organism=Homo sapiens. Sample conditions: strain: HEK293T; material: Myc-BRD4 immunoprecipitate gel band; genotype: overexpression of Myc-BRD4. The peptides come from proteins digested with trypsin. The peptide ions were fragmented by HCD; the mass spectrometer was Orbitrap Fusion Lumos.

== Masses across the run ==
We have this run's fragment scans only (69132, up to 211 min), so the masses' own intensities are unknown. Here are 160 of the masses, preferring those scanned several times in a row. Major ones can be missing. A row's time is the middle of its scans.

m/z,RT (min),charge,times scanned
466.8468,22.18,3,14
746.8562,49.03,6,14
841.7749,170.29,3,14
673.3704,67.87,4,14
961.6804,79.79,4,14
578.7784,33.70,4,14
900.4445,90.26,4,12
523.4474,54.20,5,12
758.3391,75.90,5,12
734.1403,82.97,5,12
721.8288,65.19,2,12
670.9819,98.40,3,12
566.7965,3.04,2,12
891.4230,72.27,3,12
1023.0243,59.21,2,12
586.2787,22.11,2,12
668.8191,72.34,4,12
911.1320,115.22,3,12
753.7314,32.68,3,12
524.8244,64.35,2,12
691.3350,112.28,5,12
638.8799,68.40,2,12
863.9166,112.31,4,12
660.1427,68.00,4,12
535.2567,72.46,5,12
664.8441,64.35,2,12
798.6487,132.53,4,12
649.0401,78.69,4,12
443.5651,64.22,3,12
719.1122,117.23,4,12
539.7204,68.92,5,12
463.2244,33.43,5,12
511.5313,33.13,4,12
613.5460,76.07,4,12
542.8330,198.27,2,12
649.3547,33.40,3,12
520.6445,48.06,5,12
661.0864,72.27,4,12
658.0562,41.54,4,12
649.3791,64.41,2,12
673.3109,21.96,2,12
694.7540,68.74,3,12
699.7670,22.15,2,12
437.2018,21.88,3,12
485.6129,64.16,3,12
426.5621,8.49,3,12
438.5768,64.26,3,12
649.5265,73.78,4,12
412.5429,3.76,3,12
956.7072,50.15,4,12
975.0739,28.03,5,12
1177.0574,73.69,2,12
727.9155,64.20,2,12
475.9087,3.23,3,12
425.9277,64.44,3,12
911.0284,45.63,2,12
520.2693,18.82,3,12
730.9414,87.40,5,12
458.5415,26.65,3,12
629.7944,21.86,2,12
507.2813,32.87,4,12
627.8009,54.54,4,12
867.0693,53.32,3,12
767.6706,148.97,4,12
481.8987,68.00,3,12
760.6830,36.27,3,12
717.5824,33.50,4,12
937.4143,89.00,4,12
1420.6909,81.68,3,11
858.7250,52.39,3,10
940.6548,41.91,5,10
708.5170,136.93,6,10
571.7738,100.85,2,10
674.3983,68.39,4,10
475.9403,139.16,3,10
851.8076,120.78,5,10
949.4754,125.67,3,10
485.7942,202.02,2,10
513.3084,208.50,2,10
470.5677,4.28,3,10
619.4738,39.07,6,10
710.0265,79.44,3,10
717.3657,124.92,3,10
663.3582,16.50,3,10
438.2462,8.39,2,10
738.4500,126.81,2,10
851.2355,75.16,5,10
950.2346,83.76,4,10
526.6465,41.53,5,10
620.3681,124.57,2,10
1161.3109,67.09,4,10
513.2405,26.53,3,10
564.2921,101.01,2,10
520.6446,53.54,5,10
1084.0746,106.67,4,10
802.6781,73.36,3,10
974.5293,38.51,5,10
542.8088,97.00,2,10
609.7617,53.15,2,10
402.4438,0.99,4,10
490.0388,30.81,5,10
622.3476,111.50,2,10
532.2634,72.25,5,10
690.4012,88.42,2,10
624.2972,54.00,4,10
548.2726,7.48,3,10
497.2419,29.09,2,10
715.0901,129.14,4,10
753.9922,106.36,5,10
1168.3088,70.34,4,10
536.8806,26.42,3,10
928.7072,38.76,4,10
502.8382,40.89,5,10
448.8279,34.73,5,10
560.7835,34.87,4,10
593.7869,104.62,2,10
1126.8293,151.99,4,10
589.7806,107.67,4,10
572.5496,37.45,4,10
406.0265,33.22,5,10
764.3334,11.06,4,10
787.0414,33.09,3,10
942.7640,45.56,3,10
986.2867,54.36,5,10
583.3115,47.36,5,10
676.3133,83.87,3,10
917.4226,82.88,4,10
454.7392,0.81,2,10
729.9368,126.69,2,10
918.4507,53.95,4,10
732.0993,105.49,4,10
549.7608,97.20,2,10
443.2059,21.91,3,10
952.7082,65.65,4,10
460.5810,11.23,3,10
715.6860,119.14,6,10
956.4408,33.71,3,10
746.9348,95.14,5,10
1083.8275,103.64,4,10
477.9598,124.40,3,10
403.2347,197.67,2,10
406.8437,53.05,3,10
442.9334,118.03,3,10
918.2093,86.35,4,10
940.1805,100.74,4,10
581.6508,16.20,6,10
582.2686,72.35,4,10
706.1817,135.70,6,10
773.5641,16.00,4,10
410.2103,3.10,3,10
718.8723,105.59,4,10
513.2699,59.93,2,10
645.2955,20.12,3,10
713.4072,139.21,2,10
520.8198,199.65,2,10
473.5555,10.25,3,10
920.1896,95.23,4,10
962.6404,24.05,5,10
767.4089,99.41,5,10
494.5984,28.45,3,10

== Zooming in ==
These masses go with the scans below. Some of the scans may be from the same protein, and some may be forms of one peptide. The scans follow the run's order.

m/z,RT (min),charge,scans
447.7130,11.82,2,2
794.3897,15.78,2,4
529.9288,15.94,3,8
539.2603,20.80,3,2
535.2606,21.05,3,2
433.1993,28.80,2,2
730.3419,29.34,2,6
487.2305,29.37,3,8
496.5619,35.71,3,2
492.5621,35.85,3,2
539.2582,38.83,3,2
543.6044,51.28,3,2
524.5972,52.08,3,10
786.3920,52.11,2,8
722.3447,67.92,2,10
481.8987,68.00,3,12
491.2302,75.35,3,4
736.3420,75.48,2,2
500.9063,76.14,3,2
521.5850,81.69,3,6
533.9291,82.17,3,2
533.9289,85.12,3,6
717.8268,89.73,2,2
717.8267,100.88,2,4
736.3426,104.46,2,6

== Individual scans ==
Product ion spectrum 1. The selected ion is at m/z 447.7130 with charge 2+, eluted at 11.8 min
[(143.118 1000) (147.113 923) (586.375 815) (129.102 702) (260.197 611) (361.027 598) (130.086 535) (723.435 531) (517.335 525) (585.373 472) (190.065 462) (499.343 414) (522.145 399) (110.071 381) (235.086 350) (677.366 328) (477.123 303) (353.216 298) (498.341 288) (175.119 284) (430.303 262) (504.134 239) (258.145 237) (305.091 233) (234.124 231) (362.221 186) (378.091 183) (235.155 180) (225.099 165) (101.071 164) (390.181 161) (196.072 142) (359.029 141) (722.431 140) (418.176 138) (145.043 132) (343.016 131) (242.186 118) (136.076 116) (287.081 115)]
Fragment assignments:
m/z 147.113: y1+
m/z 129.102: y1-H2O+
m/z 260.197: y2+
m/z 130.086: y1-NH3+
m/z 517.335: y5+
m/z 190.065: a1+
m/z 522.145: b4+
m/z 677.366: y6+
m/z 430.303: y4+
m/z 504.134: b4-H2O+
m/z 258.145: int(SGI)
m/z 305.091: int(C[+57.0215]SG)
m/z 378.091: b2+
m/z 418.176: int(C[+57.0215]SGI)
m/z 242.186: y2-H2O+
m/z 287.081: int(C[+57.0215]SG-H2O)
Ranking:
1. [+57.0215]-C[+57.0215]C[+57.0215]SGILK [90%]

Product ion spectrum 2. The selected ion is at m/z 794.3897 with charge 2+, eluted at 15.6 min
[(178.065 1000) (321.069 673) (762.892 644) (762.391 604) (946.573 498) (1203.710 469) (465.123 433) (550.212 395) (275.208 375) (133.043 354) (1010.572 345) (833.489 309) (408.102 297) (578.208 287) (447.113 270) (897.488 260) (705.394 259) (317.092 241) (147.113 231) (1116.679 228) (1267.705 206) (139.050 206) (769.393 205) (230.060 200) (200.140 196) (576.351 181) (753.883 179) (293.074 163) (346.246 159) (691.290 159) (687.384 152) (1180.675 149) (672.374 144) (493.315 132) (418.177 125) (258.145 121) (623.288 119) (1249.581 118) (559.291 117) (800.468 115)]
Fragment assignments:
m/z 321.069: b2+
m/z 762.892: parent-CH4SO++ isotope
m/z 762.391: parent-CH4SO++
m/z 946.573: y8-CH4SO+
m/z 1203.710: y11-CH4SO+
m/z 465.123: b4+
m/z 550.212: a5+
m/z 275.208: y2+
m/z 133.043: a1+
m/z 1010.572: y8+
m/z 833.489: y7-CH4SO+
m/z 408.102: b3+
m/z 578.208: b5+
m/z 447.113: b4-H2O+
m/z 897.488: y7+
m/z 705.394: y6-CH4SO+
m/z 147.113: y1+
m/z 1116.679: y10-CH4SO+
m/z 1267.705: y11+
m/z 769.393: y6+
m/z 200.140: int(AK)
m/z 576.351: y5-CH4SO+
m/z 293.074: a2+
m/z 346.246: y3+
m/z 691.290: b6+
m/z 1180.675: y10+
m/z 493.315: y4+
m/z 418.177: int(C[+57.0215]SGI)
m/z 258.145: int(KE)
m/z 1249.581: b11-CH4SO+
Ranking:
1. C[+57.0215]C[+57.0215]SGILKEM[+15.9949]FAKK [99%]

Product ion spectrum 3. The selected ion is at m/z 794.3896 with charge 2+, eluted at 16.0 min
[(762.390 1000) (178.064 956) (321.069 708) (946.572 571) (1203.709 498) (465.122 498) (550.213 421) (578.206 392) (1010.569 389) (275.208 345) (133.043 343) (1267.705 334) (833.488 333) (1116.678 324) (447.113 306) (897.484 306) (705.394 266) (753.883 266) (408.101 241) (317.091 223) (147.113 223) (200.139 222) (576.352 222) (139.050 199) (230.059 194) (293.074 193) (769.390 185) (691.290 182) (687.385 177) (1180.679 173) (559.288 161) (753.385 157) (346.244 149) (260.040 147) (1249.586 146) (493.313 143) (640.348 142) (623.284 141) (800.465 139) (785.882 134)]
Same precursor as scan 2 and at about the same time. Shared peaks include scan 2's y2+, y3+, y4+, y6+, y7+, y8+, y10+ and y11+.
Fragment assignments:
m/z 762.390: parent-CH4SO++
m/z 321.069: b2+
m/z 946.572: y8-CH4SO+
m/z 1203.709: y11-CH4SO+
m/z 465.122: b4+
m/z 550.213: a5+
m/z 578.206: b5+
m/z 1010.569: y8+
m/z 275.208: y2+
m/z 133.043: a1+
m/z 1267.705: y11+
m/z 833.488: y7-CH4SO+
m/z 1116.678: y10-CH4SO+
m/z 447.113: b4-H2O+
m/z 897.484: y7+
m/z 705.394: y6-CH4SO+
m/z 408.101: b3+
m/z 147.113: y1+
m/z 200.139: int(AK)
m/z 576.352: y5-CH4SO+
m/z 293.074: a2+
m/z 769.390: y6+
m/z 691.290: b6+
m/z 1180.679: y10+
m/z 346.244: y3+
m/z 493.313: y4+
m/z 640.348: y5+
m/z 785.882: parent-NH3++
Ranking:
1. C[+57.0215]C[+57.0215]SGILKEM[+15.9949]FAKK [99%]

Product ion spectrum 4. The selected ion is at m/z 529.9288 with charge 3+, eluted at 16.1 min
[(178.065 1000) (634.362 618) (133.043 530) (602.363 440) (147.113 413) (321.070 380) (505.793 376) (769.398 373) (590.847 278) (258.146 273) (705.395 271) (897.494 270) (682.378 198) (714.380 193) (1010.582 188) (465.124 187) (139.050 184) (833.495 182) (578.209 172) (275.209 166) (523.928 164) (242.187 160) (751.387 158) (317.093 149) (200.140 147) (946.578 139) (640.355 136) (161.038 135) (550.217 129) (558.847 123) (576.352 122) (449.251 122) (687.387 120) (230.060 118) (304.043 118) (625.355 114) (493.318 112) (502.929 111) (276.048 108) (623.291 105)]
Same neutral mass as scan 3, at another charge and at about the same time. Shared peaks include scan 3's b5+, y1+, y2+, y4+, y5+, y6+, y7+ and y8+.
Fragment assignments:
m/z 634.362: y11++
m/z 133.043: a1+
m/z 602.363: y11-CH4SO++
m/z 147.113: y1+
m/z 321.070: b2+
m/z 505.793: y8++
m/z 769.398: y6+
m/z 590.847: y10++
m/z 258.146: int(KE)
m/z 705.395: y6-CH4SO+
m/z 897.494: y7+
m/z 682.378: y12-CH4SO++
m/z 714.380: y12++
m/z 1010.582: y8+
m/z 465.124: b4+
m/z 833.495: y7-CH4SO+
m/z 578.209: b5+
m/z 275.209: y2+
m/z 523.928: parent-H2O+++
m/z 242.187: int(LK)
m/z 751.387: y6-H2O+
m/z 200.140: int(AK)
m/z 946.578: y8-CH4SO+
m/z 640.355: y5+
m/z 550.217: a5+
m/z 558.847: y10-CH4SO++
m/z 576.352: y5-CH4SO+
m/z 449.251: y7++
m/z 625.355: y11-H2O++
m/z 493.318: y4+
Ranking:
1. C[+57.0215]C[+57.0215]SGILKEM[+15.9949]FAKK [99%]

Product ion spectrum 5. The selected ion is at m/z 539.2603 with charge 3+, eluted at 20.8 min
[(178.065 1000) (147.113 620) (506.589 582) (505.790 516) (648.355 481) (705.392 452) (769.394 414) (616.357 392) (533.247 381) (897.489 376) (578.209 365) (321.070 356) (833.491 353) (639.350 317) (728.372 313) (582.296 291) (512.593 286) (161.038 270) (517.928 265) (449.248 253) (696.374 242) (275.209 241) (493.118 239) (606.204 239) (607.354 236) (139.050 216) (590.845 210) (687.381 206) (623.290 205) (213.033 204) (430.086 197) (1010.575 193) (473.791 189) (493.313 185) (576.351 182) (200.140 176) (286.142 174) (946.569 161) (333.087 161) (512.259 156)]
Relative to scan 2, this peptide measures about 27.99 Da heavier. Recurring here: scan 2's b2+, y1+, y2+, y4+, y6+, y7+ and y8+. Moved by the same mass: that scan's b4+ to 493.118, b5+ to 606.204.
Fragment assignments:
m/z 147.113: y1+
m/z 505.790: y8++
m/z 648.355: y11++
m/z 705.392: y6-CH4SO+
m/z 769.394: y6+
m/z 616.357: y11-CH4SO++
m/z 897.489: y7+
m/z 578.209: a5+
m/z 321.070: b2+
m/z 833.491: y7-CH4SO+
m/z 639.350: y11-H2O++
m/z 728.372: y12++
m/z 517.928: parent-CH4SO+++
m/z 449.248: y7++
m/z 696.374: y12-CH4SO++
m/z 275.209: y2+
m/z 493.118: b4+
m/z 606.204: b5+
m/z 590.845: y10++
m/z 1010.575: y8+
m/z 473.791: y8-CH4SO++
m/z 493.313: y4+
m/z 576.351: y5-CH4SO+
m/z 200.140: int(AK)
m/z 286.142: int(S[+27.9949]GI)
m/z 946.569: y8-CH4SO+
m/z 333.087: int(C[+57.0215]S[+27.9949]G)
Ranking:
1. C[+57.0215]C[+57.0215]S[+27.9949]GILKEM[+15.9949]FAKK [90%]

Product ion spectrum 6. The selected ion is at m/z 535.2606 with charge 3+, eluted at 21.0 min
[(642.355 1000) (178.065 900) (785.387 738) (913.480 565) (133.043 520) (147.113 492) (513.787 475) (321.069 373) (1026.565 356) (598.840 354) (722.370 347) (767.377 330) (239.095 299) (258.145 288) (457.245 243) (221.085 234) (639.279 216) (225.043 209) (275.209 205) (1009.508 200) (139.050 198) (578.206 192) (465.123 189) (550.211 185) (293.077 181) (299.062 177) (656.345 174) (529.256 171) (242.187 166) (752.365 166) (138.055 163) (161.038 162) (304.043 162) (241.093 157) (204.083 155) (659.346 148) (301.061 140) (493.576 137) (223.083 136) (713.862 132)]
Against scan 2, the neutral mass is about 16.00 Da heavier. The peaks in common include scan 2's b2+, b4+, b5+, y1+ and y2+. Shifted by that mass: that scan's y6+ to 785.387, y7+ to 913.480, y8+ to 1026.565.
Fragment assignments:
m/z 642.355: y11++
m/z 785.387: y6+
m/z 913.480: y7+
m/z 133.043: a1+
m/z 147.113: y1+
m/z 513.787: y8++
m/z 321.069: b2+
m/z 1026.565: y8+
m/z 598.840: y10++
m/z 722.370: y12++
m/z 767.377: y6-H2O+
m/z 258.145: int(KE)
m/z 457.245: y7++
m/z 275.209: y2+
m/z 578.206: b5+
m/z 465.123: b4+
m/z 550.211: a5+
m/z 293.077: a2+
m/z 656.345: y5+
m/z 529.256: parent-H2O+++
m/z 242.187: int(LK)
m/z 713.862: y12-NH3++
Ranking:
1. C[+57.0215]C[+57.0215]SGILKEM[+31.9898]FAKK [85%]

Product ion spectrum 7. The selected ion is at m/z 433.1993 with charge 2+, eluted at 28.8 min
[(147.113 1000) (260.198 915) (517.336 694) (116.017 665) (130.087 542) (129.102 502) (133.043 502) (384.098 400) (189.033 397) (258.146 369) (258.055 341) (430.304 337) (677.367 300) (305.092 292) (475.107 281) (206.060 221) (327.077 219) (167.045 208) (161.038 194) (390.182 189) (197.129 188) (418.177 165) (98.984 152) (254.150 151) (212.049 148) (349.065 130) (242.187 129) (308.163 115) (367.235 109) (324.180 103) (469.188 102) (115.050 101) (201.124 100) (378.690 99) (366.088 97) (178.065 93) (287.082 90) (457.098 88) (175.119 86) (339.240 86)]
Compared with scan 1, the neutral mass is about 29.03 Da lighter. Recurring here: that scan's y1+, y2+, y4+, y5+ and y6+. Moved by the same mass: that scan's b2+ to 349.065.
Fragment assignments:
m/z 147.113: y1+
m/z 260.198: y2+
m/z 517.336: y5+
m/z 130.087: y1-NH3+
m/z 129.102: y1-H2O+
m/z 133.043: Imm-C(cam)
m/z 189.033: b1+
m/z 258.146: int(SGI)
m/z 430.304: y4+
m/z 677.367: y6+
m/z 305.092: int(C[+57.0215]SG)
m/z 475.107: b4-H2O+
m/z 161.038: a1+
m/z 418.177: int(C[+57.0215]SGI)
m/z 349.065: b2+
m/z 242.187: y2-H2O+
m/z 287.082: int(C[+57.0215]SG-H2O)
Ranking:
1. [+27.9949]-C[+57.0215]C[+57.0215]SGILK [90%]

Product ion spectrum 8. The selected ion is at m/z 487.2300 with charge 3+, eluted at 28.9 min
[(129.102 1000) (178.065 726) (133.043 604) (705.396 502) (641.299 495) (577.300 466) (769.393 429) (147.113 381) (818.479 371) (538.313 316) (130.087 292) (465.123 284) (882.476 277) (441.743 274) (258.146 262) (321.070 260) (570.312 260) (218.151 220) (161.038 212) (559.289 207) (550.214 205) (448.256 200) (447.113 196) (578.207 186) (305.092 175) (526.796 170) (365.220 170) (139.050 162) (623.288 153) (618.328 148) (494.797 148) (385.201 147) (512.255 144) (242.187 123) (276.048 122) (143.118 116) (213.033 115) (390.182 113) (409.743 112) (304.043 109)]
Against scan 4, the neutral mass is about 128.10 Da lighter. Shared peaks include scan 4's b2+, b4+, b5+ and y1+. Moved by the same mass, divided by the ion's charge: scan 4's y4+ to 365.220 (y3+ here), y5+ to 512.255 (y4+ here), y6+ to 641.299 (y5+ here), y7+ to 769.393 (y6+ here), y7++ to 385.201 (y6++ here).
Fragment assignments:
m/z 129.102: y1-H2O+
m/z 133.043: a1+
m/z 705.396: y6-CH4SO+
m/z 641.299: y5+
m/z 577.300: y5-CH4SO+
m/z 769.393: y6+
m/z 147.113: y1+
m/z 818.479: y7-CH4SO+
m/z 538.313: y10-CH4SO++
m/z 130.087: y1-NH3+
m/z 465.123: b4+
m/z 882.476: y7+
m/z 441.743: y7++
m/z 258.146: int(KE)
m/z 321.070: b2+
m/z 570.312: y10++
m/z 218.151: y2+
m/z 550.214: a5+
m/z 448.256: y4-CH4SO+
m/z 447.113: b4-H2O+
m/z 578.207: b5+
m/z 305.092: int(C[+57.0215]SG)
m/z 526.796: y9++
m/z 365.220: y3+
m/z 623.288: y5-H2O+
m/z 494.797: y9-CH4SO++
m/z 385.201: y6++
m/z 512.255: y4+
m/z 242.187: int(LK)
m/z 409.743: y7-CH4SO++
Ranking:
1. C[+57.0215]C[+57.0215]SGILKEM[+15.9949]FAK [99%]

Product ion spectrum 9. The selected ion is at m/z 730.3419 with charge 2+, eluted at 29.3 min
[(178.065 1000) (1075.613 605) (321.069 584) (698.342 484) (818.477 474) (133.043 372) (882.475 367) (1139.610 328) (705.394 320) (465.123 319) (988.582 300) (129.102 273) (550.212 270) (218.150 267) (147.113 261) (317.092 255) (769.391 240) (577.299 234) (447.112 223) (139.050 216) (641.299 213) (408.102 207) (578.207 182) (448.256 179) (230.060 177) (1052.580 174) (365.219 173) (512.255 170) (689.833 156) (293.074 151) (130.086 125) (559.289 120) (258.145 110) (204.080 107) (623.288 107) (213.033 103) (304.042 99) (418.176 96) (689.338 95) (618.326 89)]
The same neutral mass as scan 8, in a different charge state and at about the same time. The peaks in common include that scan's b5+, y1+, y2+, y3+, y4+, y5+, y6+ and y7+.
Fragment assignments:
m/z 1075.613: y10-CH4SO+
m/z 321.069: b2+
m/z 698.342: parent-CH4SO++
m/z 818.477: y7-CH4SO+
m/z 133.043: a1+
m/z 882.475: y7+
m/z 1139.610: y10+
m/z 705.394: y6-CH4SO+
m/z 465.123: b4+
m/z 988.582: y9-CH4SO+
m/z 129.102: y1-H2O+
m/z 550.212: a5+
m/z 218.150: y2+
m/z 147.113: y1+
m/z 769.391: y6+
m/z 577.299: y5-CH4SO+
m/z 447.112: b4-H2O+
m/z 641.299: y5+
m/z 408.102: b3+
m/z 578.207: b5+
m/z 448.256: y4-CH4SO+
m/z 1052.580: y9+
m/z 365.219: y3+
m/z 512.255: y4+
m/z 293.074: a2+
m/z 130.086: y1-NH3+
m/z 258.145: int(KE)
m/z 623.288: y5-H2O+
m/z 418.176: int(C[+57.0215]SGI)
Ranking:
1. C[+57.0215]C[+57.0215]SGILKEM[+15.9949]FAK [99%]

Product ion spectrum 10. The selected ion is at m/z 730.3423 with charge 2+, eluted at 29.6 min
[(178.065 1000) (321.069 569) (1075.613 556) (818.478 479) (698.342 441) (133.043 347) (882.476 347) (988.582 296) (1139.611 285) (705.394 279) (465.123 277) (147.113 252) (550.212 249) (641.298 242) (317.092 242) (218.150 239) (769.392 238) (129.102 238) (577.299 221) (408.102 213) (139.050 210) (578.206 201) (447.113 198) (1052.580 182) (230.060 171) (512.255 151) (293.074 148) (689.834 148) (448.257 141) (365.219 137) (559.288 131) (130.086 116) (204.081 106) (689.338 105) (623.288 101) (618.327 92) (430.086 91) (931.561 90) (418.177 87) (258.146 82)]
The same precursor as scan 9 and at about the same time. Recurring here: that scan's y2+, y3+, y4+, y5+, y6+, y7+, y9+ and y10+.
Fragment assignments:
m/z 321.069: b2+
m/z 1075.613: y10-CH4SO+
m/z 818.478: y7-CH4SO+
m/z 698.342: parent-CH4SO++
m/z 133.043: a1+
m/z 882.476: y7+
m/z 988.582: y9-CH4SO+
m/z 1139.611: y10+
m/z 705.394: y6-CH4SO+
m/z 465.123: b4+
m/z 147.113: y1+
m/z 550.212: a5+
m/z 641.298: y5+
m/z 218.150: y2+
m/z 769.392: y6+
m/z 129.102: y1-H2O+
m/z 577.299: y5-CH4SO+
m/z 408.102: b3+
m/z 578.206: b5+
m/z 447.113: b4-H2O+
m/z 1052.580: y9+
m/z 512.255: y4+
m/z 293.074: a2+
m/z 448.257: y4-CH4SO+
m/z 365.219: y3+
m/z 130.086: y1-NH3+
m/z 623.288: y5-H2O+
m/z 931.561: y8-CH4SO+
m/z 418.177: int(C[+57.0215]SGI)
m/z 258.146: int(KE)
Ranking:
1. C[+57.0215]C[+57.0215]SGILKEM[+15.9949]FAK [99%]

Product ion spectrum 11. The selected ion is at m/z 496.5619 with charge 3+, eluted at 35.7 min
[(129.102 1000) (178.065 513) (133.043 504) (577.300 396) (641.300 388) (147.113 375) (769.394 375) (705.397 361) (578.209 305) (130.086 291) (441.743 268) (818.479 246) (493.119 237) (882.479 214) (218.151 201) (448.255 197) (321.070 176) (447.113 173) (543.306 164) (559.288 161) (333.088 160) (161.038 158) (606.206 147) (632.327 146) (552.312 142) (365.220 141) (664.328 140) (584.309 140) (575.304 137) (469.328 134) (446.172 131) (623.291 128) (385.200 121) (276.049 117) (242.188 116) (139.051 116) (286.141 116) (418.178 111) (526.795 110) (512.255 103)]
Compared with scan 10, the neutral mass is about 27.99 Da heavier. Recurring here: that scan's b2+, y1+, y2+, y3+, y4+, y5+, y6+ and y7+. Shifted by that mass: scan 10's b4+ to 493.119, b5+ to 606.206.
Fragment assignments:
m/z 129.102: y1-H2O+
m/z 133.043: a1+
m/z 577.300: y5-CH4SO+
m/z 641.300: y5+
m/z 147.113: y1+
m/z 769.394: y6+
m/z 705.397: y6-CH4SO+
m/z 578.209: a5+
m/z 130.086: y1-NH3+
m/z 441.743: y7++
m/z 818.479: y7-CH4SO+
m/z 493.119: b4+
m/z 882.479: y7+
m/z 218.151: y2+
m/z 448.255: y4-CH4SO+
m/z 321.070: b2+
m/z 333.088: int(C[+57.0215]S[+27.9949]G)
m/z 606.206: b5+
m/z 632.327: y11-CH4SO++
m/z 552.312: y10-CH4SO++
m/z 365.220: y3+
m/z 664.328: y11++
m/z 584.309: y10++
m/z 575.304: y10-H2O++
m/z 446.172: int(C[+57.0215]S[+27.9949]GI)
m/z 623.291: y5-H2O+
m/z 385.200: y6++
m/z 242.188: int(LK)
m/z 286.141: int(S[+27.9949]GI)
m/z 526.795: y9++
m/z 512.255: y4+
Ranking:
1. C[+57.0215]C[+57.0215]S[+27.9949]GILKEM[+15.9949]FAK [90%]

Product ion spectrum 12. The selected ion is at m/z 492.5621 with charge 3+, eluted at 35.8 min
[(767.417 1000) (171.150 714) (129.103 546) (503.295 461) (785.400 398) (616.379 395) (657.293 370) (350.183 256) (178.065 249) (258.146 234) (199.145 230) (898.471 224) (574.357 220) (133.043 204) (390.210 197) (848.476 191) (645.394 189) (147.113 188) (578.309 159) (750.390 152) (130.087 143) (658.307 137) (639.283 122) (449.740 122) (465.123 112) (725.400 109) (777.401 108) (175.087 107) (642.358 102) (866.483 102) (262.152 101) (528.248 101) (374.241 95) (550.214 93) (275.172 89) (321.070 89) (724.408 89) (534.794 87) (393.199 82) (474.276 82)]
Relative to scan 6, the neutral mass is about 128.10 Da lighter. Recurring here: that scan's b2+, b4+ and y1+. Moved by the same mass, divided by the ion's charge: scan 6's y5+ to 528.248 (y4+ here), y6+ to 657.293 (y5+ here), y7++ to 393.199 (y6++ here), y8+ to 898.471 (y7+ here), y8++ to 449.740 (y7++ here).
Fragment assignments:
m/z 129.103: y1-H2O+
m/z 657.293: y5+
m/z 258.146: int(SGI)
m/z 898.471: y7+
m/z 133.043: a1+
m/z 147.113: y1+
m/z 578.309: y10++
m/z 130.087: y1-NH3+
m/z 639.283: y5-H2O+
m/z 449.740: y7++
m/z 465.123: b4+
m/z 528.248: y4+
m/z 321.070: b2+
m/z 534.794: y9++
m/z 393.199: y6++
Ranking:
1. C[+57.0215]C[+57.0215]SGILKEM[+31.9898]FAK [85%]

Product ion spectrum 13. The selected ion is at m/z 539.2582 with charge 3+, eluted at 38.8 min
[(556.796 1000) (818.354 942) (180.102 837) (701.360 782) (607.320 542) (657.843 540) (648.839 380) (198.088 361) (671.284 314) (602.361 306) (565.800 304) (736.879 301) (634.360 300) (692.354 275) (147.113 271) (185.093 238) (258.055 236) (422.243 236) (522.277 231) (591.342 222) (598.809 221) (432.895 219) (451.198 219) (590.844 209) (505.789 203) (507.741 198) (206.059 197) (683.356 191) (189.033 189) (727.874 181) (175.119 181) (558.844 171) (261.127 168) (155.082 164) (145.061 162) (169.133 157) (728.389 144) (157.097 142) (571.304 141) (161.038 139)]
Fragment assignments: no ion series assigned
Ranking: no reliable match

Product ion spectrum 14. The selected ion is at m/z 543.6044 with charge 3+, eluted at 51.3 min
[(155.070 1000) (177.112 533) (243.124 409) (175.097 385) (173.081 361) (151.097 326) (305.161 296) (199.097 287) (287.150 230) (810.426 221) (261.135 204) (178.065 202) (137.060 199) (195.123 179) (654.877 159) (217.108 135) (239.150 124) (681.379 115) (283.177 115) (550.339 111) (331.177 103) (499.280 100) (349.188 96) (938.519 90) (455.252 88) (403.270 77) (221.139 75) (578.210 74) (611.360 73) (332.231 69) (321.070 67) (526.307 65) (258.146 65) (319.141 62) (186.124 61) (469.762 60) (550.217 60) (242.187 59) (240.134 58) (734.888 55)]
Fragment assignments:
m/z 810.426: y6+
m/z 654.877: y11++
m/z 681.379: y5+
m/z 550.339: y4+
m/z 938.519: y7+
m/z 403.270: y3+
m/z 578.210: b5+
m/z 611.360: y10++
m/z 332.231: y2+
m/z 321.070: b2+
m/z 526.307: y8++
m/z 186.124: y1-H2O+
m/z 469.762: y7++
m/z 550.217: a5+
m/z 734.888: y12++
Ranking:
1. C[+57.0215]C[+57.0215]SGILKEMFAKK[+57.0215] [45%]
2. C[+57.0215]C[+57.0215]SGILKEMFAK[+57.0215]K [30%]

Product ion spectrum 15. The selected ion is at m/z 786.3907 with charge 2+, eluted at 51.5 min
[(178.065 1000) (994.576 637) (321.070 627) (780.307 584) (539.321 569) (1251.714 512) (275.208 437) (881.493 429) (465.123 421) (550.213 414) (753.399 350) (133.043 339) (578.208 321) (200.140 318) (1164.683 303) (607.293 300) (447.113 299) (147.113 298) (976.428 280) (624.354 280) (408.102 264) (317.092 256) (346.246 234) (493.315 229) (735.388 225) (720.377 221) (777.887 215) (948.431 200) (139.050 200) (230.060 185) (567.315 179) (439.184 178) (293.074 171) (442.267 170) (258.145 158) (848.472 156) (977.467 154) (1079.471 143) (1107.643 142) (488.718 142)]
Relative to scan 4, the neutral mass is about 16.00 Da lighter. Shared peaks include that scan's b2+, b4+, b5+, y1+, y2+ and y4+. Shifted by that mass: that scan's y5+ to 624.354, y6+ to 753.399, y7+ to 881.493, y8+ to 994.576.
Fragment assignments:
m/z 994.576: y8+
m/z 321.070: b2+
m/z 1251.714: y11+
m/z 275.208: y2+
m/z 881.493: y7+
m/z 465.123: b4+
m/z 550.213: a5+
m/z 753.399: y6+
m/z 133.043: a1+
m/z 578.208: b5+
m/z 200.140: int(AK)
m/z 1164.683: y10+
m/z 447.113: b4-H2O+
m/z 147.113: y1+
m/z 624.354: y5+
m/z 408.102: b3+
m/z 346.246: y3+
m/z 493.315: y4+
m/z 735.388: y6-H2O+
m/z 777.887: parent-NH3++
m/z 948.431: b8+
m/z 293.074: a2+
m/z 258.145: int(KE)
m/z 1079.471: b9+
Ranking:
1. C[+57.0215]C[+57.0215]SGILKEMFAKK [99%]

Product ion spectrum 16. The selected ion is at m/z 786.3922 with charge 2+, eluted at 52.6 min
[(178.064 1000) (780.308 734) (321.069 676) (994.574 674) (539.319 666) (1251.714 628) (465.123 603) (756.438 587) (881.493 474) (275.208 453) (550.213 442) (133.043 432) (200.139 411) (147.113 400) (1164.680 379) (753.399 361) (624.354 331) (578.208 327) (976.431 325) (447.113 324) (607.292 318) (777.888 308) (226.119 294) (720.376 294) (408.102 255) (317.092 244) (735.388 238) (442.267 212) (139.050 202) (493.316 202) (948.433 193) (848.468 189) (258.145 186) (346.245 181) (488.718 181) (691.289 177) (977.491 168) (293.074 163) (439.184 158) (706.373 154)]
Same precursor as scan 15. Shared peaks include that scan's y3+, y4+, y5+, y6+, y7+, y8+, y10+ and y11+.
Fragment assignments:
m/z 321.069: b2+
m/z 994.574: y8+
m/z 1251.714: y11+
m/z 465.123: b4+
m/z 881.493: y7+
m/z 275.208: y2+
m/z 550.213: a5+
m/z 133.043: a1+
m/z 200.139: int(AK)
m/z 147.113: y1+
m/z 1164.680: y10+
m/z 753.399: y6+
m/z 624.354: y5+
m/z 578.208: b5+
m/z 447.113: b4-H2O+
m/z 408.102: b3+
m/z 735.388: y6-H2O+
m/z 493.316: y4+
m/z 948.433: b8+
m/z 258.145: int(KE)
m/z 346.245: y3+
m/z 691.289: b6+
m/z 293.074: a2+
m/z 706.373: y12++
Ranking:
1. C[+57.0215]C[+57.0215]SGILKEMFAKK [99%]

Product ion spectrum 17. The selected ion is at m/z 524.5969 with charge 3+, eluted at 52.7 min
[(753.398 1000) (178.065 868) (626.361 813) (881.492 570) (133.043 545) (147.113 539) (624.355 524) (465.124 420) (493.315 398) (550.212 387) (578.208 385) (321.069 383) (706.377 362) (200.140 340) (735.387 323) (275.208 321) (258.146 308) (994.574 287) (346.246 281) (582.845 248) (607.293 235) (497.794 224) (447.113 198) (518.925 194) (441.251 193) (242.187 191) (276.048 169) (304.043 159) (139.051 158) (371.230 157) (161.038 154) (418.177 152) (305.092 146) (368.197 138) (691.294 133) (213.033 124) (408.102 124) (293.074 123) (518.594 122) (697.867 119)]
The same neutral mass as scan 16, in a different charge state and at about the same time. The peaks in common include scan 16's y2+, y3+, y4+, y5+, y6+, y7+, y8+ and y12++.
Fragment assignments:
m/z 753.398: y6+
m/z 626.361: y11++
m/z 881.492: y7+
m/z 133.043: a1+
m/z 147.113: y1+
m/z 624.355: y5+
m/z 465.124: b4+
m/z 493.315: y4+
m/z 550.212: a5+
m/z 578.208: b5+
m/z 321.069: b2+
m/z 706.377: y12++
m/z 200.140: int(AK)
m/z 735.387: y6-H2O+
m/z 275.208: y2+
m/z 258.146: int(KE)
m/z 994.574: y8+
m/z 346.246: y3+
m/z 582.845: y10++
m/z 497.794: y8++
m/z 447.113: b4-H2O+
m/z 518.925: parent-NH3+++
m/z 441.251: y7++
m/z 242.187: int(LK)
m/z 371.230: int(LKE)
m/z 418.177: int(C[+57.0215]SGI)
m/z 305.092: int(C[+57.0215]SG)
m/z 368.197: y6-H2O++
m/z 691.294: b6+
m/z 408.102: b3+
m/z 293.074: a2+
m/z 518.594: parent-H2O+++
m/z 697.867: y12-NH3++
Ranking:
1. C[+57.0215]C[+57.0215]SGILKEMFAKK [99%]

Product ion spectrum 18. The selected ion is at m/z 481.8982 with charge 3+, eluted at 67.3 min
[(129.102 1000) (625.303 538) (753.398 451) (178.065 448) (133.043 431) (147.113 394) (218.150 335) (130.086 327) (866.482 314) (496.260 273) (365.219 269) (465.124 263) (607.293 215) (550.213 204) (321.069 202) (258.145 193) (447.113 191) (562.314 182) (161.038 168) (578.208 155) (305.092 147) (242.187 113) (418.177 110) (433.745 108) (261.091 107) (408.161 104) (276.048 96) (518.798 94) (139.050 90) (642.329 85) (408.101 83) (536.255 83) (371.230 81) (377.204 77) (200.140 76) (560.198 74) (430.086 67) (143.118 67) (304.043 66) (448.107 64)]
Against scan 8, the neutral mass is about 16.00 Da lighter. Shared peaks include that scan's b2+, b4+, b5+, y1+, y2+ and y3+. Moved by the same mass, divided by the ion's charge: scan 8's y4+ to 496.260, y5+ to 625.303, y6+ to 753.398, y6++ to 377.204, y7+ to 866.482.
Fragment assignments:
m/z 129.102: y1-H2O+
m/z 625.303: y5+
m/z 753.398: y6+
m/z 133.043: a1+
m/z 147.113: y1+
m/z 218.150: y2+
m/z 130.086: y1-NH3+
m/z 866.482: y7+
m/z 496.260: y4+
m/z 365.219: y3+
m/z 465.124: b4+
m/z 607.293: y5-H2O+
m/z 550.213: a5+
m/z 321.069: b2+
m/z 258.145: int(KE)
m/z 447.113: b4-H2O+
m/z 562.314: y10++
m/z 578.208: b5+
m/z 305.092: int(C[+57.0215]SG)
m/z 242.187: int(LK)
m/z 418.177: int(C[+57.0215]SGI)
m/z 433.745: y7++
m/z 261.091: int(EM)
m/z 408.161: int(EMF)
m/z 518.798: y9++
m/z 642.329: y11++
m/z 408.101: b3+
m/z 536.255: int(KEMF)
m/z 371.230: int(LKE)
m/z 377.204: y6++
m/z 200.140: y2-H2O+
m/z 560.198: b5-H2O+
Ranking:
1. C[+57.0215]C[+57.0215]SGILKEMFAK [99%]

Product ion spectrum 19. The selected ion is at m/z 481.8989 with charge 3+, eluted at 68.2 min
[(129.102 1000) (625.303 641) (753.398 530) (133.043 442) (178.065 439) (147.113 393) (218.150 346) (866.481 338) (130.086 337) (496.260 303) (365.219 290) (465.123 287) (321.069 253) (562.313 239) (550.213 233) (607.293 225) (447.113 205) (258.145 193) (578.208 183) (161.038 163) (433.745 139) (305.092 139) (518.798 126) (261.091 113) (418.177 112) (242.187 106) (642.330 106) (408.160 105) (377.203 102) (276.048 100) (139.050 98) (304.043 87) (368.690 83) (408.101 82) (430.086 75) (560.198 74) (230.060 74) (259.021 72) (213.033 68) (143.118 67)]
The same precursor as scan 18. Recurring here: that scan's y5+, y6+, y6++, y7+, y7++, y9++, y10++ and y11++.
Fragment assignments:
m/z 129.102: y1-H2O+
m/z 625.303: y5+
m/z 753.398: y6+
m/z 133.043: a1+
m/z 147.113: y1+
m/z 218.150: y2+
m/z 866.481: y7+
m/z 130.086: y1-NH3+
m/z 496.260: y4+
m/z 365.219: y3+
m/z 465.123: b4+
m/z 321.069: b2+
m/z 562.313: y10++
m/z 550.213: a5+
m/z 607.293: y5-H2O+
m/z 447.113: b4-H2O+
m/z 258.145: int(KE)
m/z 578.208: b5+
m/z 433.745: y7++
m/z 305.092: int(C[+57.0215]SG)
m/z 518.798: y9++
m/z 261.091: int(EM)
m/z 418.177: int(C[+57.0215]SGI)
m/z 242.187: int(LK)
m/z 642.330: y11++
m/z 408.160: int(EMF)
m/z 377.203: y6++
m/z 368.690: y6-NH3++
m/z 408.101: b3+
m/z 560.198: b5-H2O+
Ranking:
1. C[+57.0215]C[+57.0215]SGILKEMFAK [99%]

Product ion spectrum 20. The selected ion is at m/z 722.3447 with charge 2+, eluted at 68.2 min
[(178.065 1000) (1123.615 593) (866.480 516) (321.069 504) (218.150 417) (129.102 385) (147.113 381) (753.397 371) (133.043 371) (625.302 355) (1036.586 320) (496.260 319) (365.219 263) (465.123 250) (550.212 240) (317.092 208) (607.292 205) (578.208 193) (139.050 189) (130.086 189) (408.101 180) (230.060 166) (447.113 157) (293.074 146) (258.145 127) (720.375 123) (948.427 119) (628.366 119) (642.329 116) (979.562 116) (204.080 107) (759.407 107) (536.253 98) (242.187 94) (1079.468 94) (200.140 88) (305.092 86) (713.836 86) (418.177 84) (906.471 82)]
Same neutral mass as scan 19, in a different charge state and at about the same time. The peaks in common include that scan's y1+, y2+, y3+, y4+, y5+, y6+, y7+ and y11++.
Fragment assignments:
m/z 1123.615: y10+
m/z 866.480: y7+
m/z 321.069: b2+
m/z 218.150: y2+
m/z 129.102: y1-H2O+
m/z 147.113: y1+
m/z 753.397: y6+
m/z 133.043: a1+
m/z 625.302: y5+
m/z 1036.586: y9+
m/z 496.260: y4+
m/z 365.219: y3+
m/z 465.123: b4+
m/z 550.212: a5+
m/z 607.292: y5-H2O+
m/z 578.208: b5+
m/z 130.086: y1-NH3+
m/z 408.101: b3+
m/z 447.113: b4-H2O+
m/z 293.074: a2+
m/z 258.145: int(KE)
m/z 948.427: b8+
m/z 642.329: y11++
m/z 979.562: y8+
m/z 536.253: int(KEMF)
m/z 242.187: int(LK)
m/z 1079.468: b9+
m/z 200.140: y2-H2O+
m/z 305.092: int(C[+57.0215]SG)
m/z 713.836: parent-NH3++
m/z 418.177: int(C[+57.0215]SGI)
Ranking:
1. C[+57.0215]C[+57.0215]SGILKEMFAK [99%]

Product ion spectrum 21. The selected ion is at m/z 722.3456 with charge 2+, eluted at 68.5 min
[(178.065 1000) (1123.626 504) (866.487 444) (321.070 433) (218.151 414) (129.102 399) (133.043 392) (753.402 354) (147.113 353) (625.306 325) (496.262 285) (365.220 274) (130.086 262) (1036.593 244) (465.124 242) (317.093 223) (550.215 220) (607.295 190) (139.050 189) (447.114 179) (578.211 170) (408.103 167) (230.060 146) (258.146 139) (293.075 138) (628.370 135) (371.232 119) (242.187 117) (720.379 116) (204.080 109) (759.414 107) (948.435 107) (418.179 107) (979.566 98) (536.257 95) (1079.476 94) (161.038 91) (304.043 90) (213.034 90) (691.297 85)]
The same neutral mass as scan 19, at another charge and at about the same time. Shared peaks include that scan's b5+, y1+, y2+, y3+, y4+, y5+, y6+ and y7+.
Fragment assignments:
m/z 1123.626: y10+
m/z 866.487: y7+
m/z 321.070: b2+
m/z 218.151: y2+
m/z 129.102: y1-H2O+
m/z 133.043: a1+
m/z 753.402: y6+
m/z 147.113: y1+
m/z 625.306: y5+
m/z 496.262: y4+
m/z 365.220: y3+
m/z 130.086: y1-NH3+
m/z 1036.593: y9+
m/z 465.124: b4+
m/z 550.215: a5+
m/z 607.295: y5-H2O+
m/z 447.114: b4-H2O+
m/z 578.211: b5+
m/z 408.103: b3+
m/z 258.146: int(KE)
m/z 293.075: a2+
m/z 371.232: int(LKE)
m/z 242.187: int(LK)
m/z 948.435: b8+
m/z 418.179: int(C[+57.0215]SGI)
m/z 979.566: y8+
m/z 536.257: int(KEMF)
m/z 1079.476: b9+
m/z 691.297: b6+
Ranking:
1. C[+57.0215]C[+57.0215]SGILKEMFAK [99%]

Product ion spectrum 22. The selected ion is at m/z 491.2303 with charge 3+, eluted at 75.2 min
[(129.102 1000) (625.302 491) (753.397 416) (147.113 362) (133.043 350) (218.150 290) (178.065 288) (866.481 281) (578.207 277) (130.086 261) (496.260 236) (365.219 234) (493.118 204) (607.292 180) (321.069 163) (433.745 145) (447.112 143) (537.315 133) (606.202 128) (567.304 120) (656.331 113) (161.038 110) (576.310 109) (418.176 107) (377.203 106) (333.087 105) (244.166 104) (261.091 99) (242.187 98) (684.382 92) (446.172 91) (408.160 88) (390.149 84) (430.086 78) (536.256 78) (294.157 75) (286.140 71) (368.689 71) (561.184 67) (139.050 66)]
Against scan 11, this peptide measures about 15.99 Da lighter. The peaks in common include scan 11's b2+, b4+, b5+, y1+, y2+ and y3+. Shifted by that mass, divided by the ion's charge: scan 11's y4+ to 496.260, y5+ to 625.302, y6+ to 753.397, y6++ to 377.203, y7+ to 866.481.
Fragment assignments:
m/z 129.102: y1-H2O+
m/z 625.302: y5+
m/z 753.397: y6+
m/z 147.113: y1+
m/z 133.043: a1+
m/z 218.150: y2+
m/z 866.481: y7+
m/z 578.207: a5+
m/z 130.086: y1-NH3+
m/z 496.260: y4+
m/z 365.219: y3+
m/z 493.118: b4+
m/z 607.292: y5-H2O+
m/z 321.069: b2+
m/z 433.745: y7++
m/z 606.202: b5+
m/z 567.304: y10-H2O++
m/z 656.331: y11++
m/z 576.310: y10++
m/z 377.203: y6++
m/z 333.087: int(C[+57.0215]S[+27.9949]G)
m/z 261.091: int(EM)
m/z 242.187: int(LK)
m/z 446.172: int(C[+57.0215]S[+27.9949]GI)
m/z 408.160: int(EMF)
m/z 390.149: int(EMF-H2O)
m/z 536.256: int(KEMF)
m/z 286.140: int(S[+27.9949]GI)
m/z 368.689: y6-NH3++
Ranking:
1. C[+57.0215]C[+57.0215]S[+27.9949]GILKEMFAK [85%]

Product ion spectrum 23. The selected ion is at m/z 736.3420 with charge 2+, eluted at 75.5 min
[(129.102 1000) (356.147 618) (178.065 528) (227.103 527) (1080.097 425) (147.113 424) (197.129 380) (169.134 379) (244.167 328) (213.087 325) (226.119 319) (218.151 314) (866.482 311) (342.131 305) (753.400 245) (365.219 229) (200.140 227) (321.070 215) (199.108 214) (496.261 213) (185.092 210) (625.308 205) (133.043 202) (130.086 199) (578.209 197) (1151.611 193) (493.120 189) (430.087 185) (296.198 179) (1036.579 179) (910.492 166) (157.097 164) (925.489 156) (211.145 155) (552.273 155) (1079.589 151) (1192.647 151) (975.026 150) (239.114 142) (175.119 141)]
The same neutral mass as scan 22, in a different charge state and at about the same time. Shared peaks include that scan's b4+, y1+, y2+, y3+, y4+, y5+, y6+ and y7+.
Fragment assignments:
m/z 129.102: y1-H2O+
m/z 147.113: y1+
m/z 218.151: y2+
m/z 866.482: y7+
m/z 753.400: y6+
m/z 365.219: y3+
m/z 200.140: y2-H2O+
m/z 321.070: b2+
m/z 496.261: y4+
m/z 625.308: y5+
m/z 133.043: a1+
m/z 130.086: y1-NH3+
m/z 1151.611: y10+
m/z 493.120: b4+
m/z 1036.579: y9+
Ranking:
1. C[+57.0215]C[+57.0215]S[+27.9949]GILKEMFAK [90%]

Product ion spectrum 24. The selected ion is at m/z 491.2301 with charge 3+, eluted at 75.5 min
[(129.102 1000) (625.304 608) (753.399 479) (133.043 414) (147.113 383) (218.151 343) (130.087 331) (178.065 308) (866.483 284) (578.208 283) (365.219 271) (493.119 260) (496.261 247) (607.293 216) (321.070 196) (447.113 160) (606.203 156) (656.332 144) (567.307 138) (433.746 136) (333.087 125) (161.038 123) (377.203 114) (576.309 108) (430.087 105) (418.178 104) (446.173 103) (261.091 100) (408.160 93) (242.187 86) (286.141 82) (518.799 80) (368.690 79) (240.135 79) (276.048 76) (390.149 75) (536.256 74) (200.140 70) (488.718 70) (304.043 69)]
Same precursor as scan 22 and at about the same time. The peaks in common include scan 22's y4+, y5+, y6+, y6++, y7+, y7++, y10++ and y11++.
Fragment assignments:
m/z 129.102: y1-H2O+
m/z 625.304: y5+
m/z 753.399: y6+
m/z 133.043: a1+
m/z 147.113: y1+
m/z 218.151: y2+
m/z 130.087: y1-NH3+
m/z 866.483: y7+
m/z 578.208: a5+
m/z 365.219: y3+
m/z 493.119: b4+
m/z 496.261: y4+
m/z 607.293: y5-H2O+
m/z 321.070: b2+
m/z 606.203: b5+
m/z 656.332: y11++
m/z 567.307: y10-H2O++
m/z 433.746: y7++
m/z 333.087: int(C[+57.0215]S[+27.9949]G)
m/z 377.203: y6++
m/z 576.309: y10++
m/z 446.173: int(C[+57.0215]S[+27.9949]GI)
m/z 261.091: int(EM)
m/z 408.160: int(EMF)
m/z 242.187: int(LK)
m/z 286.141: int(S[+27.9949]GI)
m/z 518.799: y9++
m/z 368.690: y6-NH3++
m/z 390.149: int(EMF-H2O)
m/z 536.256: int(KEMF)
m/z 200.140: y2-H2O+
m/z 488.718: b8++
Ranking:
1. C[+57.0215]C[+57.0215]S[+27.9949]GILKEMFAK [90%]

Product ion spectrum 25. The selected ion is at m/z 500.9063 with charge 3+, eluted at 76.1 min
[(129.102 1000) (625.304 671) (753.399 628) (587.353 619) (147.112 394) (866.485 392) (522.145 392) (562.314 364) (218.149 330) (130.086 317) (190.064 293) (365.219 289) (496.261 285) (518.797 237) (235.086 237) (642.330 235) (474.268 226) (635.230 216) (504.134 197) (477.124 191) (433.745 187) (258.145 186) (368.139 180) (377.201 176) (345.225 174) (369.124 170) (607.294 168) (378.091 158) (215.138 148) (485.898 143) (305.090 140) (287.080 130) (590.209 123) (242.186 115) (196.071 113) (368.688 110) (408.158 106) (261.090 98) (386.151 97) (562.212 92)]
Relative to scan 21, this peptide measures about 57.02 Da heavier. Shared peaks include that scan's y1+, y2+, y3+, y4+, y5+, y6+ and y7+. Shifted by that mass: scan 21's b2+ to 378.091, b4+ to 522.145, b5+ to 635.230.
Fragment assignments:
m/z 129.102: y1-H2O+
m/z 625.304: y5+
m/z 753.399: y6+
m/z 147.112: y1+
m/z 866.485: y7+
m/z 522.145: b4+
m/z 562.314: y10++
m/z 218.149: y2+
m/z 130.086: y1-NH3+
m/z 190.064: a1+
m/z 365.219: y3+
m/z 496.261: y4+
m/z 518.797: y9++
m/z 642.330: y11++
m/z 635.230: b5+
m/z 504.134: b4-H2O+
m/z 433.745: y7++
m/z 258.145: int(KE)
m/z 377.201: y6++
m/z 607.294: y5-H2O+
m/z 378.091: b2+
m/z 305.090: int(C[+57.0215]SG)
m/z 287.080: int(C[+57.0215]SG-H2O)
m/z 242.186: int(LK)
m/z 368.688: y6-NH3++
m/z 408.158: int(EMF)
m/z 261.090: int(EM)
Ranking:
1. [+57.0215]-C[+57.0215]C[+57.0215]SGILKEMFAK [90%]

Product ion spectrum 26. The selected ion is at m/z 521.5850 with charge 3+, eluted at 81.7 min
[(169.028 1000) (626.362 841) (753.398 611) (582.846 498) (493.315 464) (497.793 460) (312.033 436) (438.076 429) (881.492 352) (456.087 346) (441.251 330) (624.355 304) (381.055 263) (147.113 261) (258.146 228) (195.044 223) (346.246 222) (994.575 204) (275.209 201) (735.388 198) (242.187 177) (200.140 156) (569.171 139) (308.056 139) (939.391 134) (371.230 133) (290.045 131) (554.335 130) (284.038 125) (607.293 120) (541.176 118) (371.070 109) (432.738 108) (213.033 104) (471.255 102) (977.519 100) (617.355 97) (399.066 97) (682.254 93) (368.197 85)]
Against scan 15, the neutral mass is about 9.03 Da lighter. The peaks in common include scan 15's y1+, y2+, y3+, y4+, y5+, y6+, y7+ and y8+. Moved by the same mass: that scan's b2+ to 312.033, b3+ to 399.066, b4+ to 456.087, b5+ to 569.171, b8+ to 939.391.
Fragment assignments:
m/z 626.362: y11++
m/z 753.398: y6+
m/z 582.846: y10++
m/z 493.315: y4+
m/z 497.793: y8++
m/z 312.033: b2+
m/z 438.076: b4-H2O+
m/z 881.492: y7+
m/z 456.087: b4+
m/z 441.251: y7++
m/z 624.355: y5+
m/z 381.055: b3-H2O+
m/z 147.113: y1+
m/z 258.146: int(KE)
m/z 346.246: y3+
m/z 994.575: y8+
m/z 275.209: y2+
m/z 735.388: y6-H2O+
m/z 242.187: int(LK)
m/z 200.140: int(AK)
m/z 569.171: b5+
m/z 939.391: b8+
m/z 371.230: int(LKE)
m/z 554.335: y9++
m/z 284.038: a2+
m/z 541.176: a5+
m/z 371.070: a3+
m/z 432.738: y7-NH3++
m/z 471.255: y12+++
m/z 617.355: y11-H2O++
m/z 399.066: b3+
m/z 682.254: b6+
m/z 368.197: y6-H2O++
Ranking:
1. C[+47.9847]C[+57.0215]SGILKEMFAKK [90%]

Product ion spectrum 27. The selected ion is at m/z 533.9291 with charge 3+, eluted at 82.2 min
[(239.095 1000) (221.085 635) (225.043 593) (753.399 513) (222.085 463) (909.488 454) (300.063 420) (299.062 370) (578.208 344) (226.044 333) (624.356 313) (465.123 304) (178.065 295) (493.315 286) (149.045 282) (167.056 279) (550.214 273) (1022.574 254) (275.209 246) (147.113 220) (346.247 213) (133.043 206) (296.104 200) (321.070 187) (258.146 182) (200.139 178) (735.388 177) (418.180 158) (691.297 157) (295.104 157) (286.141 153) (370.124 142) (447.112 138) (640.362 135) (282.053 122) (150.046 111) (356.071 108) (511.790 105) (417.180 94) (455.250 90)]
Relative to scan 5, this peptide measures about 15.99 Da lighter. Shared peaks include scan 5's b2+, y1+, y2+ and y4+. Moved by the same mass, divided by the ion's charge: scan 5's y6+ to 753.399, y11++ to 640.362.
Fragment assignments:
m/z 753.399: y6+
m/z 909.488: y7+
m/z 578.208: b5+
m/z 624.356: y5+
m/z 465.123: b4+
m/z 493.315: y4+
m/z 550.214: a5+
m/z 1022.574: y8+
m/z 275.209: y2+
m/z 147.113: y1+
m/z 346.247: y3+
m/z 133.043: a1+
m/z 321.070: b2+
m/z 258.146: int(SGI)
m/z 735.388: y6-H2O+
m/z 418.180: int(C[+57.0215]SGI)
m/z 691.297: b6+
m/z 447.112: b4-H2O+
m/z 640.362: y11++
m/z 511.790: y8++
m/z 417.180: int(K[+27.9949]EM)
m/z 455.250: y7++
Ranking:
1. C[+57.0215]C[+57.0215]SGILK[+27.9949]EMFAKK [90%]

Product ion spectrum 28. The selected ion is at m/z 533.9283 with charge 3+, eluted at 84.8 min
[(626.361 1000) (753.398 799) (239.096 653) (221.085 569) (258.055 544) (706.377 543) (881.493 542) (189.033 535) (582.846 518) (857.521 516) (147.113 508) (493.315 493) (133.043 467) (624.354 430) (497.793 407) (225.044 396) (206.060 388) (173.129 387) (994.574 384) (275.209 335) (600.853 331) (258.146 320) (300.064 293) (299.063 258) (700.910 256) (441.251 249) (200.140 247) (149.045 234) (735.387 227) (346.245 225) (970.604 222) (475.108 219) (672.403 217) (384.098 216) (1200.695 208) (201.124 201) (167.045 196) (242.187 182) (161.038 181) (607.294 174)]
The same precursor as scan 27, but 3 min later. A modification may sit on another residue here, which would move the fragments between the two sites. The peaks in common include that scan's y1+, y2+, y3+, y4+, y5+ and y6+.
Fragment assignments:
m/z 626.361: y11++
m/z 753.398: y6+
m/z 706.377: y12++
m/z 881.493: y7+
m/z 189.033: b1+
m/z 582.846: y10++
m/z 147.113: y1+
m/z 493.315: y4+
m/z 133.043: Imm-C(cam)
m/z 624.354: y5+
m/z 497.793: y8++
m/z 994.574: y8+
m/z 275.209: y2+
m/z 258.146: int(KE)
m/z 441.251: y7++
m/z 200.140: int(AK)
m/z 735.387: y6-H2O+
m/z 346.245: y3+
m/z 475.108: b4-H2O+
m/z 242.187: int(LK)
m/z 161.038: a1+
Ranking:
1. [+27.9949]-C[+57.0215]C[+57.0215]SGILKEMFAKK [90%]

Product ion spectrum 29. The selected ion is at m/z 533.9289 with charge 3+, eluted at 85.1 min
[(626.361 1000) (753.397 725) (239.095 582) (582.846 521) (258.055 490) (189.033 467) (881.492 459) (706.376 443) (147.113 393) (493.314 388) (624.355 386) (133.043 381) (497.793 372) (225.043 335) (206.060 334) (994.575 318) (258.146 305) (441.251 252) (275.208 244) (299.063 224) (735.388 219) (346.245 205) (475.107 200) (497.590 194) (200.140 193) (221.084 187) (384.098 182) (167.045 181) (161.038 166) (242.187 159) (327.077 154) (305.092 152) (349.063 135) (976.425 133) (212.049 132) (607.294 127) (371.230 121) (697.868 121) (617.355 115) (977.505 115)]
Same precursor as scan 27, but 3 min later. A modification may sit on another residue here, which would move the fragments between the two sites. Shared peaks include that scan's y1+, y2+, y3+, y4+, y5+ and y6+.
Fragment assignments:
m/z 626.361: y11++
m/z 753.397: y6+
m/z 582.846: y10++
m/z 189.033: b1+
m/z 881.492: y7+
m/z 706.376: y12++
m/z 147.113: y1+
m/z 493.314: y4+
m/z 624.355: y5+
m/z 133.043: Imm-C(cam)
m/z 497.793: y8++
m/z 994.575: y8+
m/z 258.146: int(KE)
m/z 441.251: y7++
m/z 275.208: y2+
m/z 735.388: y6-H2O+
m/z 346.245: y3+
m/z 475.107: b4-H2O+
m/z 200.140: int(AK)
m/z 161.038: a1+
m/z 242.187: int(LK)
m/z 305.092: int(C[+57.0215]SG)
m/z 349.063: b2+
m/z 976.425: b8+
m/z 371.230: int(LKE)
m/z 697.868: y12-NH3++
m/z 617.355: y11-H2O++
Ranking:
1. [+27.9949]-C[+57.0215]C[+57.0215]SGILKEMFAKK [90%]

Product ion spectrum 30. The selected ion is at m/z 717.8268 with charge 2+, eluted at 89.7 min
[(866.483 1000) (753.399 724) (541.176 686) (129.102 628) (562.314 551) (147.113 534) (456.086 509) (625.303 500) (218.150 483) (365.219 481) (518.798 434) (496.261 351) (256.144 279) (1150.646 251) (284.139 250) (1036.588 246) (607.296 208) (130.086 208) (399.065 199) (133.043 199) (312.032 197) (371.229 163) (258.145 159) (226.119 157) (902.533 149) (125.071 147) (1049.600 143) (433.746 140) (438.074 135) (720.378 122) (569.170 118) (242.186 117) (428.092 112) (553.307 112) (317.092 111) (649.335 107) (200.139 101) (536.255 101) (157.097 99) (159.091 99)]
Compared with scan 18, this peptide measures about 9.03 Da lighter. The peaks in common include that scan's y3+, y4+, y5+, y6+, y7+, y7++, y9++ and y10++. Shifted by that mass: scan 18's b2+ to 312.032, b3+ to 399.065, b4+ to 456.086, b5+ to 569.170.
Fragment assignments:
m/z 866.483: y7+
m/z 753.399: y6+
m/z 541.176: a5+
m/z 129.102: y1-H2O+
m/z 562.314: y10++
m/z 147.113: y1+
m/z 456.086: b4+
m/z 625.303: y5+
m/z 218.150: y2+
m/z 365.219: y3+
m/z 518.798: y9++
m/z 496.261: y4+
m/z 1036.588: y9+
m/z 607.296: y5-H2O+
m/z 130.086: y1-NH3+
m/z 399.065: b3+
m/z 133.043: Imm-C(cam)
m/z 312.032: b2+
m/z 371.229: int(LKE)
m/z 258.145: int(KE)
m/z 433.746: y7++
m/z 438.074: b4-H2O+
m/z 569.170: b5+
m/z 242.186: int(LK)
m/z 428.092: a4+
m/z 553.307: y10-H2O++
m/z 200.139: y2-H2O+
m/z 536.255: int(KEMF)
Ranking:
1. C[+47.9847]C[+57.0215]SGILKEMFAK [90%]

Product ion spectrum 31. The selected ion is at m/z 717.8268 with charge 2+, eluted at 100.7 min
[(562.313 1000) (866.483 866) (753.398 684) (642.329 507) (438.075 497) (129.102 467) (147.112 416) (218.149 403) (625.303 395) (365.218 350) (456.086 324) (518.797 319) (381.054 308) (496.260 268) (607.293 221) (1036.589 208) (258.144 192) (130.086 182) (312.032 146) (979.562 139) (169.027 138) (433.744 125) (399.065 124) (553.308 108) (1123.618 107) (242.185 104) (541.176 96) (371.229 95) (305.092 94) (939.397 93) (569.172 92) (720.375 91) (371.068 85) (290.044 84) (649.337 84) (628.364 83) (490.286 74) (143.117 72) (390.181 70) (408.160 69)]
The same precursor as scan 30, but 11 min later. Recurring here: that scan's y4+, y5+, y6+, y7+, y7++, y9+, y9++ and y10++.
Fragment assignments:
m/z 562.313: y10++
m/z 866.483: y7+
m/z 753.398: y6+
m/z 642.329: y11++
m/z 438.075: b4-H2O+
m/z 129.102: y1-H2O+
m/z 147.112: y1+
m/z 218.149: y2+
m/z 625.303: y5+
m/z 365.218: y3+
m/z 456.086: b4+
m/z 518.797: y9++
m/z 381.054: b3-H2O+
m/z 496.260: y4+
m/z 607.293: y5-H2O+
m/z 1036.589: y9+
m/z 258.144: int(KE)
m/z 130.086: y1-NH3+
m/z 312.032: b2+
m/z 979.562: y8+
m/z 433.744: y7++
m/z 399.065: b3+
m/z 553.308: y10-H2O++
m/z 1123.618: y10+
m/z 242.185: int(LK)
m/z 541.176: a5+
m/z 371.229: int(LKE)
m/z 305.092: int(C[+57.0215]SG)
m/z 939.397: b8+
m/z 569.172: b5+
m/z 371.068: a3+
m/z 490.286: y8++
m/z 408.160: int(EMF)
Ranking:
1. C[+47.9847]C[+57.0215]SGILKEMFAK [90%]

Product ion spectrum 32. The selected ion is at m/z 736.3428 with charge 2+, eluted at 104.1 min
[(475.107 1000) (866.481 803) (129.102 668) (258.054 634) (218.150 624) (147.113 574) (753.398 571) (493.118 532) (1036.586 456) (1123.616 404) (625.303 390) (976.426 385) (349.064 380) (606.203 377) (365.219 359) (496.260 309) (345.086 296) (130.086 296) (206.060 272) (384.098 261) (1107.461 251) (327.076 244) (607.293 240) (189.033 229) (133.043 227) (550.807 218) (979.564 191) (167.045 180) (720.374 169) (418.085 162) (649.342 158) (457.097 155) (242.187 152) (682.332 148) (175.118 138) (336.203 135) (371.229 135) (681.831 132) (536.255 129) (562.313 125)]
Same precursor as scan 23, but 29 min later. A modification may sit on another residue here, which would move the fragments between the two sites. The peaks in common include that scan's y1+, y2+, y3+, y4+, y5+, y6+, y7+ and y9+.
Fragment assignments:
m/z 475.107: b4-H2O+
m/z 866.481: y7+
m/z 129.102: y1-H2O+
m/z 218.150: y2+
m/z 147.113: y1+
m/z 753.398: y6+
m/z 493.118: b4+
m/z 1036.586: y9+
m/z 1123.616: y10+
m/z 625.303: y5+
m/z 976.426: b8+
m/z 349.064: b2+
m/z 606.203: b5+
m/z 365.219: y3+
m/z 496.260: y4+
m/z 130.086: y1-NH3+
m/z 1107.461: b9+
m/z 607.293: y5-H2O+
m/z 189.033: b1+
m/z 133.043: Imm-C(cam)
m/z 979.564: y8+
m/z 418.085: b3-H2O+
m/z 242.187: int(LK)
m/z 371.229: int(LKE)
m/z 536.255: int(KEMF)
m/z 562.313: y10++
Ranking:
1. [+27.9949]-C[+57.0215]C[+57.0215]SGILKEMFAK [90%]

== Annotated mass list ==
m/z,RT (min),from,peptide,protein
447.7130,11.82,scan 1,[+57.0215]-C[+57.0215]C[+57.0215]SGILK,BRD4
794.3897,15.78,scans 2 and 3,C[+57.0215]C[+57.0215]SGILKEM[+15.9949]FAKK,BRD4
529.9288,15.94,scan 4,C[+57.0215]C[+57.0215]SGILKEM[+15.9949]FAKK,BRD4
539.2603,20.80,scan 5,C[+57.0215]C[+57.0215]S[+27.9949]GILKEM[+15.9949]FAKK,BRD4
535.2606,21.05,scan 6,C[+57.0215]C[+57.0215]SGILKEM[+31.9898]FAKK,BRD4
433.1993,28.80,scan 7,[+27.9949]-C[+57.0215]C[+57.0215]SGILK,BRD4
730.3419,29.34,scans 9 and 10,C[+57.0215]C[+57.0215]SGILKEM[+15.9949]FAK,BRD4
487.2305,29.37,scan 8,C[+57.0215]C[+57.0215]SGILKEM[+15.9949]FAK,BRD4
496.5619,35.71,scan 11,C[+57.0215]C[+57.0215]S[+27.9949]GILKEM[+15.9949]FAK,BRD4
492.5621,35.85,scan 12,C[+57.0215]C[+57.0215]SGILKEM[+31.9898]FAK,BRD4
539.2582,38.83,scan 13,unlabelled,-
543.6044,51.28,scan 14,C[+57.0215]C[+57.0215]SGILKEMFAKK[+57.0215] (only a guess),"BRD4, if the peptide is right"
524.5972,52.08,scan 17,C[+57.0215]C[+57.0215]SGILKEMFAKK,BRD4
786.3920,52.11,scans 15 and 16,C[+57.0215]C[+57.0215]SGILKEMFAKK,BRD4
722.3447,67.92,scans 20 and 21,C[+57.0215]C[+57.0215]SGILKEMFAK,BRD4
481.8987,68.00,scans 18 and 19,C[+57.0215]C[+57.0215]SGILKEMFAK,BRD4
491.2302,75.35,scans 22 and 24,C[+57.0215]C[+57.0215]S[+27.9949]GILKEMFAK,BRD4
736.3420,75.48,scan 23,C[+57.0215]C[+57.0215]S[+27.9949]GILKEMFAK,BRD4
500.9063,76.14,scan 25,[+57.0215]-C[+57.0215]C[+57.0215]SGILKEMFAK,BRD4
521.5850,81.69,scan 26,C[+47.9847]C[+57.0215]SGILKEMFAKK,BRD4
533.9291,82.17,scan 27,C[+57.0215]C[+57.0215]SGILK[+27.9949]EMFAKK,BRD4
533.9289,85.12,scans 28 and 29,[+27.9949]-C[+57.0215]C[+57.0215]SGILKEMFAKK,BRD4
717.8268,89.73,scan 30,C[+47.9847]C[+57.0215]SGILKEMFAK,BRD4
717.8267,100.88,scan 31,C[+47.9847]C[+57.0215]SGILKEMFAK,BRD4
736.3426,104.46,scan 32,[+27.9949]-C[+57.0215]C[+57.0215]SGILKEMFAK,BRD4

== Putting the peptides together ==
- Scans 1, 2, 3, 4, 5, 6, 7, 8, 9, 10, 11, 12, 15, 16, 17, 18, 19, 20, 21, 22, 23, 24, 25, 26, 27, 28, 29, 30, 31 and 32: 3 peptides of Bromodomain-containing protein 4 (BRD4, O60885). These scans cover residues 356-368 of its 1362 residues. Scan 14 may belong here too.